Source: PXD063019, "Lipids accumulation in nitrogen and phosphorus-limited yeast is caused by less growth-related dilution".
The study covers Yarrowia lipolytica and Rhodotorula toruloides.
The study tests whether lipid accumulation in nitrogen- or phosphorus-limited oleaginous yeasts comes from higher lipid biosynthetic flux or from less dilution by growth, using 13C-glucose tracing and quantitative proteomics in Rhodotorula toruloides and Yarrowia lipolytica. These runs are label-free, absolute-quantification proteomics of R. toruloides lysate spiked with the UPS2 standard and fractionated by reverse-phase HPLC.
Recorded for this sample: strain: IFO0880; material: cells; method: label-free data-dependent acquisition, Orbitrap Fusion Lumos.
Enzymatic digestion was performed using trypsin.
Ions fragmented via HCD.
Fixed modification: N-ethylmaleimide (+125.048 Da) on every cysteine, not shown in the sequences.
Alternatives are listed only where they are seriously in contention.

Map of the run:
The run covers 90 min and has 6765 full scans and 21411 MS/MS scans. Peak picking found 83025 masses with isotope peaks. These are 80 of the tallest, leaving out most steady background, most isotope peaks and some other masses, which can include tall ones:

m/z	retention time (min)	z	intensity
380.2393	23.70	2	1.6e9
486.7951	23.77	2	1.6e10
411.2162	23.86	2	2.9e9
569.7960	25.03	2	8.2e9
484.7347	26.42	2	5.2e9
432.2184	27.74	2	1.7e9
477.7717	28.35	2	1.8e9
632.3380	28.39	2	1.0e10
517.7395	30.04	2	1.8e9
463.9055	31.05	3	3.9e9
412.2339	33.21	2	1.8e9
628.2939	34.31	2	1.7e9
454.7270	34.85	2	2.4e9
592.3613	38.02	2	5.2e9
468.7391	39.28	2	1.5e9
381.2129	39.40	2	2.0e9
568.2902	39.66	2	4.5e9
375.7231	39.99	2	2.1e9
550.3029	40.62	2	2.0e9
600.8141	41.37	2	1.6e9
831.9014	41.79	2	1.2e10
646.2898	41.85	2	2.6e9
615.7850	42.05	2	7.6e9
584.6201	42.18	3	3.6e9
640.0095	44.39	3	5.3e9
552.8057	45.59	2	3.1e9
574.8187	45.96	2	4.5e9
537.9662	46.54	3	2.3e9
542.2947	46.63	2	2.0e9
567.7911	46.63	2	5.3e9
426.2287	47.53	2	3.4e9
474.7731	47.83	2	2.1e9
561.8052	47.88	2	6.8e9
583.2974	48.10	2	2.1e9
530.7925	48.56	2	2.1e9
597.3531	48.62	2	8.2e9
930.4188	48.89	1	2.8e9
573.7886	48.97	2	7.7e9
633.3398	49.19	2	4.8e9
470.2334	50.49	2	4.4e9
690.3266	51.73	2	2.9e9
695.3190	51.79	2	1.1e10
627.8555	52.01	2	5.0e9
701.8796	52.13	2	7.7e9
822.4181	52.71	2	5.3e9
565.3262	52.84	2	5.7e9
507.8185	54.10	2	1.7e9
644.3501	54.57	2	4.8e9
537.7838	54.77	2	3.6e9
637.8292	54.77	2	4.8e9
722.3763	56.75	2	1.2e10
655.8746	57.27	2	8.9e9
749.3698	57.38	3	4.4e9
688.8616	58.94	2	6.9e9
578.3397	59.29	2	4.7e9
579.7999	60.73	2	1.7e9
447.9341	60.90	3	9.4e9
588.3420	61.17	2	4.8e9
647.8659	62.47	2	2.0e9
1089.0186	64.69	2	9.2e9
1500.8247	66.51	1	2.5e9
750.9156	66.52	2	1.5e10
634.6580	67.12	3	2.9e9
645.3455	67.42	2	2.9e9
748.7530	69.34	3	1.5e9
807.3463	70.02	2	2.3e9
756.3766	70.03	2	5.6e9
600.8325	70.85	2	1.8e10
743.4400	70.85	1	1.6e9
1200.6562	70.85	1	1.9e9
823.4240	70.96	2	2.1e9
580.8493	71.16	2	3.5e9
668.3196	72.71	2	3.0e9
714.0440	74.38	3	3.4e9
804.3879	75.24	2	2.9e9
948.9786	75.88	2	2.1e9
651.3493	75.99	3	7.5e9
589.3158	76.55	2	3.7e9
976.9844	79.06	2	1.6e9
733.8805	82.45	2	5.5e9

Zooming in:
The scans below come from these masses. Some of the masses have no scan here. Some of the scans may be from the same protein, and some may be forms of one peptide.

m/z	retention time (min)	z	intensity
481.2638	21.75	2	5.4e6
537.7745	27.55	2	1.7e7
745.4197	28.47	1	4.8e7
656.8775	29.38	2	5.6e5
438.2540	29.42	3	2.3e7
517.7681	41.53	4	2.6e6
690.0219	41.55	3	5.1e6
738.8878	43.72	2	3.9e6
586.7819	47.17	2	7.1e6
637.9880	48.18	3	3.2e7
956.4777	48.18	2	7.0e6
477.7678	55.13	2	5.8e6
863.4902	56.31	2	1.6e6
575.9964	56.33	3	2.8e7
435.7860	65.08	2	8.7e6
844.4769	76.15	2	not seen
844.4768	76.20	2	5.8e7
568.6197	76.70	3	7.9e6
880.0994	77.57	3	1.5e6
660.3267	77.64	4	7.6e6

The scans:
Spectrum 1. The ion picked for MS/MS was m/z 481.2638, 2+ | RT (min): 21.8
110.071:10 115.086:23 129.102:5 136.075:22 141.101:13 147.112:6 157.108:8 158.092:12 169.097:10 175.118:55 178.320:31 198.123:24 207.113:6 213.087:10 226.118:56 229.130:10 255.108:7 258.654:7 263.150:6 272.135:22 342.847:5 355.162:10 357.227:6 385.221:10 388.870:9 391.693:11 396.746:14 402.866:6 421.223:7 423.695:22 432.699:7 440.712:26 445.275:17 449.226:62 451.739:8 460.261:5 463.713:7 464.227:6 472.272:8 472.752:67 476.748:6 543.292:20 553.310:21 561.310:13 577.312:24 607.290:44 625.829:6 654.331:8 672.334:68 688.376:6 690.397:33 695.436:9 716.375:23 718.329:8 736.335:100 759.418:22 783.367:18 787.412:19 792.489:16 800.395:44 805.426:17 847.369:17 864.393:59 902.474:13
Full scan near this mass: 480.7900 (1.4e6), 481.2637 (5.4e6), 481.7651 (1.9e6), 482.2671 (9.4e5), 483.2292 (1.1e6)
Suggested sequence: RDIPAYAR (99%)
Marked peaks:
136.075 imm. Y
157.108 y1-H2O
158.092 y1-NH3
175.118 y1
229.130 y2-NH3
255.108 b2-NH3
272.135 b2
357.227 a3
385.221 b3
472.752 precursor-NH3^2
553.310 b5
577.312 y5
688.376 a6
690.397 y6
716.375 b6
759.418 a7
787.412 b7
805.426 y7

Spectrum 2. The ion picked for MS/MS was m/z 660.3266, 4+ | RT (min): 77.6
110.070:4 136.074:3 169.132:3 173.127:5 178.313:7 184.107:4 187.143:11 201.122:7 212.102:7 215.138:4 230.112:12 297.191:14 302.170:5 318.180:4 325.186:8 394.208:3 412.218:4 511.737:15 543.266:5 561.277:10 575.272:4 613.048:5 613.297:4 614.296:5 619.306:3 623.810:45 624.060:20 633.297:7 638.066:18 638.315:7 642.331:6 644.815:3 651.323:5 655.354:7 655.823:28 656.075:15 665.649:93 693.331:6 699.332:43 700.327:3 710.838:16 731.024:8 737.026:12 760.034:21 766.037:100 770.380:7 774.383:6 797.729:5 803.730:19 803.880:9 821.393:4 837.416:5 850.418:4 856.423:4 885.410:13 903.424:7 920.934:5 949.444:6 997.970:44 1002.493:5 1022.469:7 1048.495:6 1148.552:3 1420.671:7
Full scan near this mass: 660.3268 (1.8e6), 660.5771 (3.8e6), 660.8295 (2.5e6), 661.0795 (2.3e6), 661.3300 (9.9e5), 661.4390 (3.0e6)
Suggested sequence: AGTLSLTPGPHWPMGIHDDFGYIR (99%)
Marked peaks:
110.070 imm. H
136.074 imm. Y
173.127 internal LS-CO
187.143 internal TL-CO
201.122 internal LS
212.102 b3-H2O
215.138 internal TL
230.112 b3
302.170 internal TLS
325.186 b4-H2O
412.218 b5-H2O
511.737 y8^2
575.272 internal PGPHW
614.296 y15^3
633.297 y16^3
655.354 y5
655.823 precursor-H2O^4
656.075 precursor-NH3^4
665.649 y17^3
699.332 y18^3
710.838 y12^2
737.026 y19^3
766.037 y20^3
770.380 y6
803.730 y21^3
803.880 y13^2
837.416 y22^3
856.423 y23^3
885.410 y7
920.934 y15^2
949.444 y16^2
997.970 y17^2
1022.469 y8
1048.495 y18^2
1148.552 y20^2
1420.671 y12

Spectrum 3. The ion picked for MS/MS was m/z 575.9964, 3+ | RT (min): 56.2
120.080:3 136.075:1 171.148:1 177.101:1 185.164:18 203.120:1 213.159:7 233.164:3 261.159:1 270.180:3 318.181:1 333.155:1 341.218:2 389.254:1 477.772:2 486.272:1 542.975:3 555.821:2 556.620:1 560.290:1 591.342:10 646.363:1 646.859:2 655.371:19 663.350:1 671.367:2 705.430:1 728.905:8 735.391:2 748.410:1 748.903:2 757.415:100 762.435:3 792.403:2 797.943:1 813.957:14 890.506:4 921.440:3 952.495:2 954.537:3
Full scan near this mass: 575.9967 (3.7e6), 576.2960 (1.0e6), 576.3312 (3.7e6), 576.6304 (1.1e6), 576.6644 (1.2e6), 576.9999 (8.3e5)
Suggested sequence: VLGFQARPPGTLVTNR (90%)
Marked peaks:
120.080 imm. F
185.164 a2
213.159 b2
270.180 b3
318.181 internal LGF
333.155 internal GFQ
477.772 y9^2
486.272 y13^3
542.975 y15^3
555.821 y10^2
591.342 y11^2
646.363 y12-H2O^2
646.859 y12-NH3^2
655.371 y12^2
728.905 y13^2
748.410 y14-H2O^2
748.903 y14-NH3^2
757.415 y14^2
813.957 y15^2
954.537 y9

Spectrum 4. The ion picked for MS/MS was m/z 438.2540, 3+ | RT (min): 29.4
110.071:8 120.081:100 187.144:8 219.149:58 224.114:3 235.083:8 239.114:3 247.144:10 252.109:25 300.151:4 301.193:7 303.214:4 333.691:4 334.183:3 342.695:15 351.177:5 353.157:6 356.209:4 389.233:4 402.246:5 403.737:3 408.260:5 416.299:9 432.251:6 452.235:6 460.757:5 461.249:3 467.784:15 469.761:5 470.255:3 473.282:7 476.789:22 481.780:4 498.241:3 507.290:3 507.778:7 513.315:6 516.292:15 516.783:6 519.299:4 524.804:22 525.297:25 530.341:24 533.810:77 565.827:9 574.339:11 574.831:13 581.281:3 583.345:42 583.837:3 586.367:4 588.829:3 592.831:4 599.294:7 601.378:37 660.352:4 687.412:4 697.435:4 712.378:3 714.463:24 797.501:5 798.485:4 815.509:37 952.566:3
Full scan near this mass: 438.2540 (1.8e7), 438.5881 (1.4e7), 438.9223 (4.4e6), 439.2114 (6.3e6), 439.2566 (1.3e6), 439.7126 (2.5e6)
Suggested sequence: FVNHTLANLRK (99%)
Marked peaks:
110.071 imm. H
120.081 imm. F
219.149 a2
224.114 internal NH-CO
239.114 internal HT
247.144 b2
252.109 internal NH
300.151 b5^2
301.193 y5^2
303.214 y2
351.177 internal VNH
353.157 internal NHT
356.209 y9^3
389.233 y10^3
408.260 y7^2
416.299 y3
432.251 precursor-H2O^3
467.784 y8-H2O^2
470.255 a4
476.789 y8^2
498.241 b4
513.315 y4-NH3
524.804 y9-H2O^2
525.297 y9-NH3^2
530.341 y4
533.810 y9^2
574.339 y10-H2O^2
581.281 b5-H2O
583.345 y10^2
599.294 b5
601.378 y5
697.435 y6-NH3
712.378 b6
714.463 y6
797.501 y7-H2O
798.485 y7-NH3
815.509 y7
952.566 y8

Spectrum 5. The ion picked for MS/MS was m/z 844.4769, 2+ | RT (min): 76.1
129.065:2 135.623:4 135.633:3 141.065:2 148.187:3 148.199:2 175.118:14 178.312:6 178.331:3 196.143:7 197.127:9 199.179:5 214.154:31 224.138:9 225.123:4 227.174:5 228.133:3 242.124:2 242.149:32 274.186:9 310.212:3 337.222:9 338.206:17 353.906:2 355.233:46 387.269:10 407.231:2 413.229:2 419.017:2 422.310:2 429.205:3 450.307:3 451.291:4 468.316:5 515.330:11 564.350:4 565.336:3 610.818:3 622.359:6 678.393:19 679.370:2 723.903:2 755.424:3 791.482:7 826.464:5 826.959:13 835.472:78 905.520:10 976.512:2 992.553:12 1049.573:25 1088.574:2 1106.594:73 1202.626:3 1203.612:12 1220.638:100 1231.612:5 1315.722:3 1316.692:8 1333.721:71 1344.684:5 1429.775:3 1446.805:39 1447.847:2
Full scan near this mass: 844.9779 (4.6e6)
Suggested sequence: QLLLNGGSNLYQIVR (65%) or QLLLNGGSNLYQLVR (35%)
Leucine and isoleucine cannot be told apart here.
Marked peaks for the leading candidate:
175.118 y1
199.179 internal LL-CO
214.154 a2
224.138 b2-H2O
225.123 b2-NH3
227.174 internal LL
228.133 internal LN
242.149 b2
274.186 y2
337.222 b3-H2O
338.206 b3-NH3
355.233 b3
387.269 y3
450.307 b4-H2O
451.291 b4-NH3
468.316 b4
515.330 y4
564.350 b5-H2O
565.336 b5-NH3
610.818 y11^2
622.359 b6-NH3
678.393 y5
679.370 b7-NH3
723.903 y13^2
791.482 y6
835.472 precursor-H2O^2
905.520 y7
992.553 y8
1049.573 y9
1088.574 y10-H2O
1106.594 y10
1202.626 y11-H2O
1203.612 y11-NH3
1220.638 y11
1315.722 y12-H2O
1316.692 y12-NH3
1333.721 y12
1429.775 y13-NH3
1446.805 y13

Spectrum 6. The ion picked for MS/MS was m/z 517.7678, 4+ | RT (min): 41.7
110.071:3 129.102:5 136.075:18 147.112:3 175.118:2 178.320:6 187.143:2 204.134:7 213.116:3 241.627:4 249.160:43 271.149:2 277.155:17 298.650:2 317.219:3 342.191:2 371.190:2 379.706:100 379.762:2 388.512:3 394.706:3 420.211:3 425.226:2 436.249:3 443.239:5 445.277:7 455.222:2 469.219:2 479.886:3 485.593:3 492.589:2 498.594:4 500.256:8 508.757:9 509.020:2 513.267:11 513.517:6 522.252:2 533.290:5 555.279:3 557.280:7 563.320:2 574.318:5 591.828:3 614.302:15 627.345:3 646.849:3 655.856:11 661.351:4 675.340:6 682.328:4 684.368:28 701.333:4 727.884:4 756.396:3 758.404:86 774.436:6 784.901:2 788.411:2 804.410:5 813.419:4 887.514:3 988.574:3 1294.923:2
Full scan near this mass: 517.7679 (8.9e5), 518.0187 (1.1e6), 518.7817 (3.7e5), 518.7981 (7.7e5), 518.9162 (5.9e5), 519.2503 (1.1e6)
Suggested sequence: RNATGGGSGGAGHTLSLEGALGK (99%)
Marked peaks:
110.071 imm. H
129.102 y1-H2O
147.112 y1
204.134 y2
213.116 b4-H2O^2
241.627 b5-H2O^2
271.149 b2
298.650 b7-H2O^2
317.219 y3
342.191 b3
371.190 internal LEGA
425.226 b4-H2O
443.239 b4
445.277 y5
485.593 y16^3
500.256 b5
513.267 precursor-H2O^4
513.517 precursor-NH3^4
557.280 b6
563.320 y11^2
574.318 y6
591.828 y12^2
614.302 b7
627.345 y13^2
646.849 y14-H2O^2
655.856 y14^2
682.328 b16-H2O^2
684.368 y15^2
701.333 b8
727.884 y16^2
756.396 y17^2
774.436 y8
784.901 y18^2
804.410 y19-H2O^2
813.419 y19^2
887.514 y9
988.574 y10

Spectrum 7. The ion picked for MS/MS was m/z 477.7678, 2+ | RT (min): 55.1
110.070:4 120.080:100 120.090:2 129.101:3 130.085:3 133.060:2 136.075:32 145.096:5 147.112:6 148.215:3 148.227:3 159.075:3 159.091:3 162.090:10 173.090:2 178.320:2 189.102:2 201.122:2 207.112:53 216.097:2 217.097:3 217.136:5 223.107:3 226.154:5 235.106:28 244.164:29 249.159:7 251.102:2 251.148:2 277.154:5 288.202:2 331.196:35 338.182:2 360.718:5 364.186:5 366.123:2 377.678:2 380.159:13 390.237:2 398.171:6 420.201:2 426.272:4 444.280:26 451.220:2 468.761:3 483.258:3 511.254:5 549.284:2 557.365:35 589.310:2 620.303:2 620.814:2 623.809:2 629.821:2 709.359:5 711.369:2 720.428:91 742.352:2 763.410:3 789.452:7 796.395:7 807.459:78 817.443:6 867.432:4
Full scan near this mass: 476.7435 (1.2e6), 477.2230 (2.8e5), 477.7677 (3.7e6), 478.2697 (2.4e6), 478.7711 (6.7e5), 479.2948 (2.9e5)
Suggested sequence: FSYLISPK (99%)
Marked peaks:
120.080 imm. F
129.101 y1-H2O
130.085 y1-NH3
136.075 imm. Y
147.112 y1
201.122 internal IS
207.112 a2
217.097 b2-H2O
223.107 internal SY-CO
226.154 y2-H2O
235.106 b2
244.164 y2
249.159 internal YL-CO
251.102 internal SY
277.154 internal YL
331.196 y3
360.718 y6^2
364.186 internal SYL
380.159 b3-H2O
390.237 internal YLI
398.171 b3
426.272 y4-H2O
444.280 y4
468.761 precursor-H2O^2
483.258 a4
511.254 b4
557.365 y5
711.369 b6
720.428 y6
789.452 y7-H2O
807.459 y7

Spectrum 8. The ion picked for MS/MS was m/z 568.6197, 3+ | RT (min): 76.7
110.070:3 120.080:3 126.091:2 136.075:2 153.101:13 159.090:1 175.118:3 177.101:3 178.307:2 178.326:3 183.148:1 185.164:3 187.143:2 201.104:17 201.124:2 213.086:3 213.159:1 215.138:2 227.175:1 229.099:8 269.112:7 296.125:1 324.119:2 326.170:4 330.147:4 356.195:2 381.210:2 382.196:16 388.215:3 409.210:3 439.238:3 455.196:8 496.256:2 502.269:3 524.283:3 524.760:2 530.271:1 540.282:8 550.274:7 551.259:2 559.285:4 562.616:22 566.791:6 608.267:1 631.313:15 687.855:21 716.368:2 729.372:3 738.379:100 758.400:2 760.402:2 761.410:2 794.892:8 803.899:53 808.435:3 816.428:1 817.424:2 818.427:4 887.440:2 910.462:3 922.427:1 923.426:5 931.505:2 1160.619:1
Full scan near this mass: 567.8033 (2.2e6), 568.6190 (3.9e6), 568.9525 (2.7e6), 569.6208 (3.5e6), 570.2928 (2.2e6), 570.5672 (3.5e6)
Suggested sequence: PMTLEEVEAEMLRR (99%)
Marked peaks:
175.118 y1
187.143 internal TL-CO
201.104 a2
215.138 internal TL
229.099 b2
330.147 b3
388.215 y6^2
502.269 y8^2
530.271 internal EMLR
562.616 precursor-H2O^3
566.791 y9^2
631.313 y10^2
687.855 y11^2
729.372 y12-H2O^2
738.379 y12^2
758.400 y6-NH3
794.892 y13-H2O^2
803.899 y13^2
887.440 y7-NH3

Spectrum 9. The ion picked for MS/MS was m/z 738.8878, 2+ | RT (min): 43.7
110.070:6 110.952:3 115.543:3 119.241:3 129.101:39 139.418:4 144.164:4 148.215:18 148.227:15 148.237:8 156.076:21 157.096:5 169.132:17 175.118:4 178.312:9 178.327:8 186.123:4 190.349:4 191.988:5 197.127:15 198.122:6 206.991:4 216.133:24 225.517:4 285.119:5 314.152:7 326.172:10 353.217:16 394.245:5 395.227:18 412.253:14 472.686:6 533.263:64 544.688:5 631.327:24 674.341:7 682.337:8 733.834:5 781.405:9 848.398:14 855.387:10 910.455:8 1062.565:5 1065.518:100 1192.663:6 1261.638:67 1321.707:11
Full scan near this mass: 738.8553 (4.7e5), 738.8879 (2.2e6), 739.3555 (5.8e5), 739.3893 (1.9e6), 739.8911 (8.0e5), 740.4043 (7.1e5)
Suggested sequence: SKPVPLDVEQVEH (80%)
Marked peaks:
110.070 imm. H
156.076 y1
169.132 internal PV-CO
197.127 internal PV
198.122 b2-H2O
216.133 b2
285.119 y2
326.172 internal PLD
394.245 b4-H2O
395.227 b4-NH3
412.253 b4
533.263 y9^2
631.327 y11^2
682.337 internal PLDVEQ
855.387 y7
1065.518 y9
1192.663 b11
1261.638 y11
1321.707 b12

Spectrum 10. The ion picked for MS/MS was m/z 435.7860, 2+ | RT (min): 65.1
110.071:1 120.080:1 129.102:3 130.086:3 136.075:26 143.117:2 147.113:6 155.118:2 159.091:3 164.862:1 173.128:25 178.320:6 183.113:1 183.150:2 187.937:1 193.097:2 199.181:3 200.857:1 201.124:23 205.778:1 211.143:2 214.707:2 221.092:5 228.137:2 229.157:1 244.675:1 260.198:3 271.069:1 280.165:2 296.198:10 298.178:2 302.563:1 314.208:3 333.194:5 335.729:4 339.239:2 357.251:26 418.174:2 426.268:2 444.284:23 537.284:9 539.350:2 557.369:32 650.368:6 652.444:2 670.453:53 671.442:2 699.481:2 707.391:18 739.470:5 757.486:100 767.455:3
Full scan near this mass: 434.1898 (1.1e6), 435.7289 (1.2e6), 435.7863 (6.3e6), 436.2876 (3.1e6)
Suggested sequence: ISILSPLK (99%)
Marked peaks:
129.102 y1-H2O
130.086 y1-NH3
147.113 y1
173.128 a2
183.113 b2-H2O
183.150 internal PL-CO
201.124 b2
211.143 internal PL
260.198 y2
280.165 internal LSP-H2O
296.198 b3-H2O
298.178 internal LSP
314.208 b3
335.729 y6^2
339.239 y3-H2O
357.251 y3
426.268 y4-H2O
444.284 y4
557.369 y5
652.444 y6-H2O
670.453 y6
739.470 y7-H2O
757.486 y7

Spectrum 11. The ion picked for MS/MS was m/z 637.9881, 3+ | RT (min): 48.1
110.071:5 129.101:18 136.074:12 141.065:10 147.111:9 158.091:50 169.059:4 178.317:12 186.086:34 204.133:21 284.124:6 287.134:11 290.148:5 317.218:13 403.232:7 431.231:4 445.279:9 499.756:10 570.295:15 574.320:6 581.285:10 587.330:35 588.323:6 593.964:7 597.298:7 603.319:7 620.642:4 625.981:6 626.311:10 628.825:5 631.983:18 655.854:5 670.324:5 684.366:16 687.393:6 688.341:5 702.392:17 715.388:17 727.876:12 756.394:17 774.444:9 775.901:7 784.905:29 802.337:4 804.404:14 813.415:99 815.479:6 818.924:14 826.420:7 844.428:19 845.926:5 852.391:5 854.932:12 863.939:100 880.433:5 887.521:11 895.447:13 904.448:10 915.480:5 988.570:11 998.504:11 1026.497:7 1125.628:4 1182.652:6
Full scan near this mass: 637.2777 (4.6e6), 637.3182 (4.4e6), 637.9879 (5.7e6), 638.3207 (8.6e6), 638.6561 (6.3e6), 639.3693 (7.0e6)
Against scan 6, the neutral mass is about 156.10 Da lighter. Recurring here: that scan's y9, y10, y14^2, y15^2, y16^2, y17^2, y18^2 and y19^2. Shifted by that mass: that scan's b3 to 186.086 (b2 here), b4 to 287.134 (b3 here).
Suggested sequence: NATGGGSGGAGHTLSLEGALGK (99%)
Marked peaks:
110.071 imm. H
129.101 y1-H2O
147.111 y1
158.091 a2
169.059 b2-NH3
186.086 b2
204.133 y2
287.134 b3
317.218 y3
445.279 y5
574.320 y6
631.983 precursor-H2O^3
655.854 y14^2
684.366 y15^2
687.393 y7
727.876 y16^2
756.394 y17^2
774.444 y8
775.901 y18-H2O^2
784.905 y18^2
804.404 y19-H2O^2
813.415 y19^2
845.926 b20-H2O^2
854.932 b20^2
863.939 y20^2
887.521 y9
988.570 y10
1125.628 y11
1182.652 y12

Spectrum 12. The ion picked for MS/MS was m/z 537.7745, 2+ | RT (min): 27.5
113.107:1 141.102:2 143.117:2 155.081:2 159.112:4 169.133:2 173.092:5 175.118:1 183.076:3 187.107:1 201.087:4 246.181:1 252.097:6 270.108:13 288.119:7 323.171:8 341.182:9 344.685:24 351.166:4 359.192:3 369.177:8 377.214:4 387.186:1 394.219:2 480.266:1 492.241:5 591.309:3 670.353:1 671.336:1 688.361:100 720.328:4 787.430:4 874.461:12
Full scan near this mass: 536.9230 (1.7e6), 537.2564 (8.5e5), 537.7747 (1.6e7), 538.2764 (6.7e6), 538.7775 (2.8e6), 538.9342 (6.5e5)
Suggested sequence: EASVPVDTTR (99%)
Marked peaks:
159.112 internal SV-CO
173.092 a2
175.118 y1
183.076 b2-H2O
187.107 internal SV
201.087 b2
270.108 b3-H2O
288.119 b3
344.685 y6^2
359.192 a4
369.177 b4-H2O
377.214 y3
387.186 b4
394.219 y7^2
492.241 y4
591.309 y5
670.353 y6-H2O
671.336 y6-NH3
688.361 y6
787.430 y7
874.461 y8

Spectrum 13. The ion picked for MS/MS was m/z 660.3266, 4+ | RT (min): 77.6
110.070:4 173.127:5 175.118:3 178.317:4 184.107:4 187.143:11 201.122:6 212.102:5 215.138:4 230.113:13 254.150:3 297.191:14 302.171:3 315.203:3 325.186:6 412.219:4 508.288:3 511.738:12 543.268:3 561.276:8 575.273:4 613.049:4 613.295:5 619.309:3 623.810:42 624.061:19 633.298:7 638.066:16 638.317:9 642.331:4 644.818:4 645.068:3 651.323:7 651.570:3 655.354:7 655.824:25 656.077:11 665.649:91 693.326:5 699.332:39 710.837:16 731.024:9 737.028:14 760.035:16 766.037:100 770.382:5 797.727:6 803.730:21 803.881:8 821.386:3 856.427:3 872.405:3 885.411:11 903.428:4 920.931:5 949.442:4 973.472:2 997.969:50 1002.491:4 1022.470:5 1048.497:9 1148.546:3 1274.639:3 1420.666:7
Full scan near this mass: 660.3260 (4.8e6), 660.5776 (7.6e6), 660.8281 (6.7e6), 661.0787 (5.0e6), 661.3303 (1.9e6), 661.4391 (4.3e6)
The same precursor as scan 2 and at about the same time. Shared peaks include scan 2's y17^3, y18^2, y18^3, y19^3, y20^2, y20^3, y21^3 and y23^3.
Suggested sequence: AGTLSLTPGPHWPMGIHDDFGYIR (99%)
Marked peaks:
110.070 imm. H
173.127 internal LS-CO
175.118 y1
187.143 internal TL-CO
201.122 internal LS
212.102 b3-H2O
215.138 internal TL
230.113 b3
302.171 internal TLS
325.186 b4-H2O
412.219 b5-H2O
508.288 y4
511.738 y8^2
575.273 internal PGPHW
633.298 y16^3
655.354 y5
655.824 precursor-H2O^4
656.077 precursor-NH3^4
665.649 y17^3
699.332 y18^3
710.837 y12^2
737.028 y19^3
766.037 y20^3
770.382 y6
803.730 y21^3
803.881 y13^2
856.427 y23^3
872.405 y14^2
885.411 y7
920.931 y15^2
949.442 y16^2
997.969 y17^2
1022.470 y8
1048.497 y18^2
1148.546 y20^2
1420.666 y12

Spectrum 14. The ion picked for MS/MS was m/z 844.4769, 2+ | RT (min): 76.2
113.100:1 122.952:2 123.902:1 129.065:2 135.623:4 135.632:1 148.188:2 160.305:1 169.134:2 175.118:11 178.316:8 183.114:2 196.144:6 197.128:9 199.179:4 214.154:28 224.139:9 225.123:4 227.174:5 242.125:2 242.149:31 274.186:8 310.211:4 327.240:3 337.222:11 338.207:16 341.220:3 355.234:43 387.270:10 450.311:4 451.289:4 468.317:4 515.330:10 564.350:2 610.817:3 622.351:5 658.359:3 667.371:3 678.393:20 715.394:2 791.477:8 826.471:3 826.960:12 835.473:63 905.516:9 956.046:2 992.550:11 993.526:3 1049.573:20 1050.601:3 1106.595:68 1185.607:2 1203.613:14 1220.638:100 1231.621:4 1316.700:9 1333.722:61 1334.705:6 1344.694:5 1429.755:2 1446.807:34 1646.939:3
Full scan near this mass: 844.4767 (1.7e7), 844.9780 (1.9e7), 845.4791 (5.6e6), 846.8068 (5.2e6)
Suggested sequence: QLLLNGGSNLYQIVR (65%) or QLLLNGGSNLYQLVR (35%)
Leucine and isoleucine cannot be told apart here.
Marked peaks for the leading candidate:
175.118 y1
199.179 internal LL-CO
214.154 a2
224.139 b2-H2O
225.123 b2-NH3
227.174 internal LL
242.149 b2
274.186 y2
327.240 a3
337.222 b3-H2O
338.207 b3-NH3
341.220 internal LLN
355.234 b3
387.270 y3
450.311 b4-H2O
451.289 b4-NH3
468.317 b4
515.330 y4
564.350 b5-H2O
610.817 y11^2
622.351 b6-NH3
658.359 y12-H2O^2
667.371 y12^2
678.393 y5
715.394 y13-NH3^2
791.477 y6
835.473 precursor-H2O^2
905.516 y7
992.550 y8
993.526 b10-NH3
1049.573 y9
1106.595 y10
1203.613 y11-NH3
1220.638 y11
1316.700 y12-NH3
1333.722 y12
1446.807 y13

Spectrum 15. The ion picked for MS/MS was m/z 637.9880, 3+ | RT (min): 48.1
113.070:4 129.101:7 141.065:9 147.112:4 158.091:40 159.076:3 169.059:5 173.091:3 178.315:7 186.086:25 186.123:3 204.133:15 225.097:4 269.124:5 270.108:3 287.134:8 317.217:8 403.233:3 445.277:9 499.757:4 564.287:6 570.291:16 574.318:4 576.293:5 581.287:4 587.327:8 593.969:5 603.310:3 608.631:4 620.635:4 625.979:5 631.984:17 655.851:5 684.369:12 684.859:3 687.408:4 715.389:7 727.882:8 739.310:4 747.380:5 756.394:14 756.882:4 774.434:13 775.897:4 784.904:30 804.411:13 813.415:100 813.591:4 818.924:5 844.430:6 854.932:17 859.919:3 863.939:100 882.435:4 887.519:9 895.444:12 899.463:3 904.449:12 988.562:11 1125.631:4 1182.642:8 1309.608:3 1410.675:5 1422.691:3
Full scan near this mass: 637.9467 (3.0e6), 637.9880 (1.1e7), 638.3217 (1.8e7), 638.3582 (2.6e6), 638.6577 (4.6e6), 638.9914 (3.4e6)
The same precursor as scan 11 and at about the same time. Recurring here: scan 11's y12, y14^2, y15^2, y16^2, y17^2, y18^2, y19^2 and y20^2.
Suggested sequence: NATGGGSGGAGHTLSLEGALGK (99%)
Marked peaks:
129.101 y1-H2O
141.065 internal TG-H2O
147.112 y1
158.091 a2
159.076 internal TG
169.059 b2-NH3
173.091 internal AT
186.086 b2
186.123 y2-H2O
204.133 y2
269.124 b3-H2O
270.108 b3-NH3
287.134 b3
317.217 y3
445.277 y5
574.318 y6
576.293 y20^3
631.984 precursor-H2O^3
655.851 y14^2
684.369 y15^2
687.408 y7
727.882 y16^2
747.380 y17-H2O^2
756.394 y17^2
774.434 y8
775.897 y18-H2O^2
784.904 y18^2
804.411 y19-H2O^2
813.415 y19^2
863.939 y20^2
887.519 y9
899.463 y21^2
988.562 y10
1125.631 y11
1182.642 y12

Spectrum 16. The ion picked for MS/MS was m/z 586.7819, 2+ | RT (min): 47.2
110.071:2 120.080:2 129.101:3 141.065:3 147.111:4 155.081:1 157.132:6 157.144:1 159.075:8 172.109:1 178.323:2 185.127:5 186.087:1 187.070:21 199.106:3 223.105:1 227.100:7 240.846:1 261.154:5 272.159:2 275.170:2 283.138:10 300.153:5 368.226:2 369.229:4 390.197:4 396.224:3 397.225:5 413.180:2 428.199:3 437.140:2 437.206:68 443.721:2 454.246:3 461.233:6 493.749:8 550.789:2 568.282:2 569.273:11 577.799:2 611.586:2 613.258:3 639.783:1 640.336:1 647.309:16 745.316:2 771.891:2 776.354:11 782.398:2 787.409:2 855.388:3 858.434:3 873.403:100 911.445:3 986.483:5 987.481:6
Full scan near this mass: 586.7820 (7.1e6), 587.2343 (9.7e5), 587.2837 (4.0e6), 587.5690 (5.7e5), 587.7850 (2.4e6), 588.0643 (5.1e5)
Suggested sequence: GEIPEWAEGGK (99%)
Marked peaks:
129.101 y1-H2O
147.111 y1
159.075 a2
187.070 b2
199.106 internal PE-CO
227.100 internal PE
261.154 y3
272.159 a3
300.153 b3
390.197 y4
413.180 internal PEW
428.199 y8-H2O^2
437.206 y8^2
461.233 y5
493.749 y9^2
613.258 internal PEWAE
647.309 y6
776.354 y7
855.388 y8-H2O
873.403 y8
986.483 y9
Probable second peptide in the scan: ALEAFHLDGAK/2 at m/z 586.31, with b2 185.127, y3 275.170, y6 640.336, y7 787.409, y9 987.481

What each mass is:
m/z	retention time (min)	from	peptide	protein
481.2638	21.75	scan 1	RDIPAYAR	RNB domain-containing protein (A0A0K3CB78)
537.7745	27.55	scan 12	EASVPVDTTR	RNB domain-containing protein (A0A0K3CB78)
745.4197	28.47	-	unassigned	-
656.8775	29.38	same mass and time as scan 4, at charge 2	FVNHTLANLRK	Alternative oxidase (A0A061B4L4)
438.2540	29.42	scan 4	FVNHTLANLRK	Alternative oxidase (A0A061B4L4)
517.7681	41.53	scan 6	RNATGGGSGGAGHTLSLEGALGK	BY PROTMAP: gi|472587392|gb|EMS24891.1| DNA topoisomerase 2-associated protein PAT1 [Rhodosporidium toruloides NP11] gi|647401322|emb|CDR47487.1| RHTO0S14e04192g1_1 [Rhodosporidium toruloides] (A0A0K3C7F9)
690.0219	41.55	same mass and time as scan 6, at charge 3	RNATGGGSGGAGHTLSLEGALGK	BY PROTMAP: gi|472587392|gb|EMS24891.1| DNA topoisomerase 2-associated protein PAT1 [Rhodosporidium toruloides NP11] gi|647401322|emb|CDR47487.1| RHTO0S14e04192g1_1 [Rhodosporidium toruloides] (A0A0K3C7F9)
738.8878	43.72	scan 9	SKPVPLDVEQVEH (uncertain)	RNB domain-containing protein (A0A0K3CB78), if the peptide is right
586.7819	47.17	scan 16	GEIPEWAEGGK	Alternative oxidase (A0A061B4L4)
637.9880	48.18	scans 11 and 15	NATGGGSGGAGHTLSLEGALGK	BY PROTMAP: gi|472587392|gb|EMS24891.1| DNA topoisomerase 2-associated protein PAT1 [Rhodosporidium toruloides NP11] gi|647401322|emb|CDR47487.1| RHTO0S14e04192g1_1 [Rhodosporidium toruloides] (A0A0K3C7F9)
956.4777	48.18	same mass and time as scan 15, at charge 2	NATGGGSGGAGHTLSLEGALGK	BY PROTMAP: gi|472587392|gb|EMS24891.1| DNA topoisomerase 2-associated protein PAT1 [Rhodosporidium toruloides NP11] gi|647401322|emb|CDR47487.1| RHTO0S14e04192g1_1 [Rhodosporidium toruloides] (A0A0K3C7F9)
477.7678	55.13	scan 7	FSYLISPK	Alternative oxidase (A0A061B4L4)
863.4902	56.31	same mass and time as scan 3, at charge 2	VLGFQARPPGTLVTNR	RNB domain-containing protein (A0A0K3CB78)
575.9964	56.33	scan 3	VLGFQARPPGTLVTNR	RNB domain-containing protein (A0A0K3CB78)
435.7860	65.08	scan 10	ISILSPLK	BY PROTMAP: gi|472587392|gb|EMS24891.1| DNA topoisomerase 2-associated protein PAT1 [Rhodosporidium toruloides NP11] gi|647401322|emb|CDR47487.1| RHTO0S14e04192g1_1 [Rhodosporidium toruloides] (A0A0K3C7F9)
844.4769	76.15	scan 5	QLLLNGGSNLYQIVR (I or L uncertain)	RNB domain-containing protein (A0A0K3CB78)
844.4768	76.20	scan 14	QLLLNGGSNLYQIVR (I or L uncertain)	RNB domain-containing protein (A0A0K3CB78)
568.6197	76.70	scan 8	PMTLEEVEAEMLRR	BY PROTMAP: gi|472587392|gb|EMS24891.1| DNA topoisomerase 2-associated protein PAT1 [Rhodosporidium toruloides NP11] gi|647401322|emb|CDR47487.1| RHTO0S14e04192g1_1 [Rhodosporidium toruloides] (A0A0K3C7F9)
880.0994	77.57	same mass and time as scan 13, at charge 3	AGTLSLTPGPHWPMGIHDDFGYIR	RNB domain-containing protein (A0A0K3CB78)
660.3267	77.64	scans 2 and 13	AGTLSLTPGPHWPMGIHDDFGYIR	RNB domain-containing protein (A0A0K3CB78)

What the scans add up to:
- Scans 1, 2, 3, 5, 12, 13 and 14: 5 peptides of RNB domain-containing protein (FGENESH: predicted gene_3.87, A0A0K3CB78). These scans cover residues 95-102, 324-338, 450-459, 740-755 and 932-955 of its 1128 residues. Scan 9 may belong here too.
- Scans 4, 7 and 16: 3 peptides of Alternative oxidase (RHTO0S_09e04192g, A0A061B4L4). These scans cover residues 256-263, 290-300 and 335-345 of its 396 residues.
- Scans 6, 8, 10, 11 and 15: 4 peptides of BY PROTMAP: gi|472587392|gb|EMS24891.1| DNA topoisomerase 2-associated protein PAT1 [Rhodosporidium toruloides NP11] gi|647401322|emb|CDR47487.1| RHTO0S14e04192g1_1 [Rhodosporidium toruloides] (FGENESH: predicted gene_2.669, A0A0K3C7F9). These scans cover residues 175-188, 535-557 and 749-756 of its 1023 residues.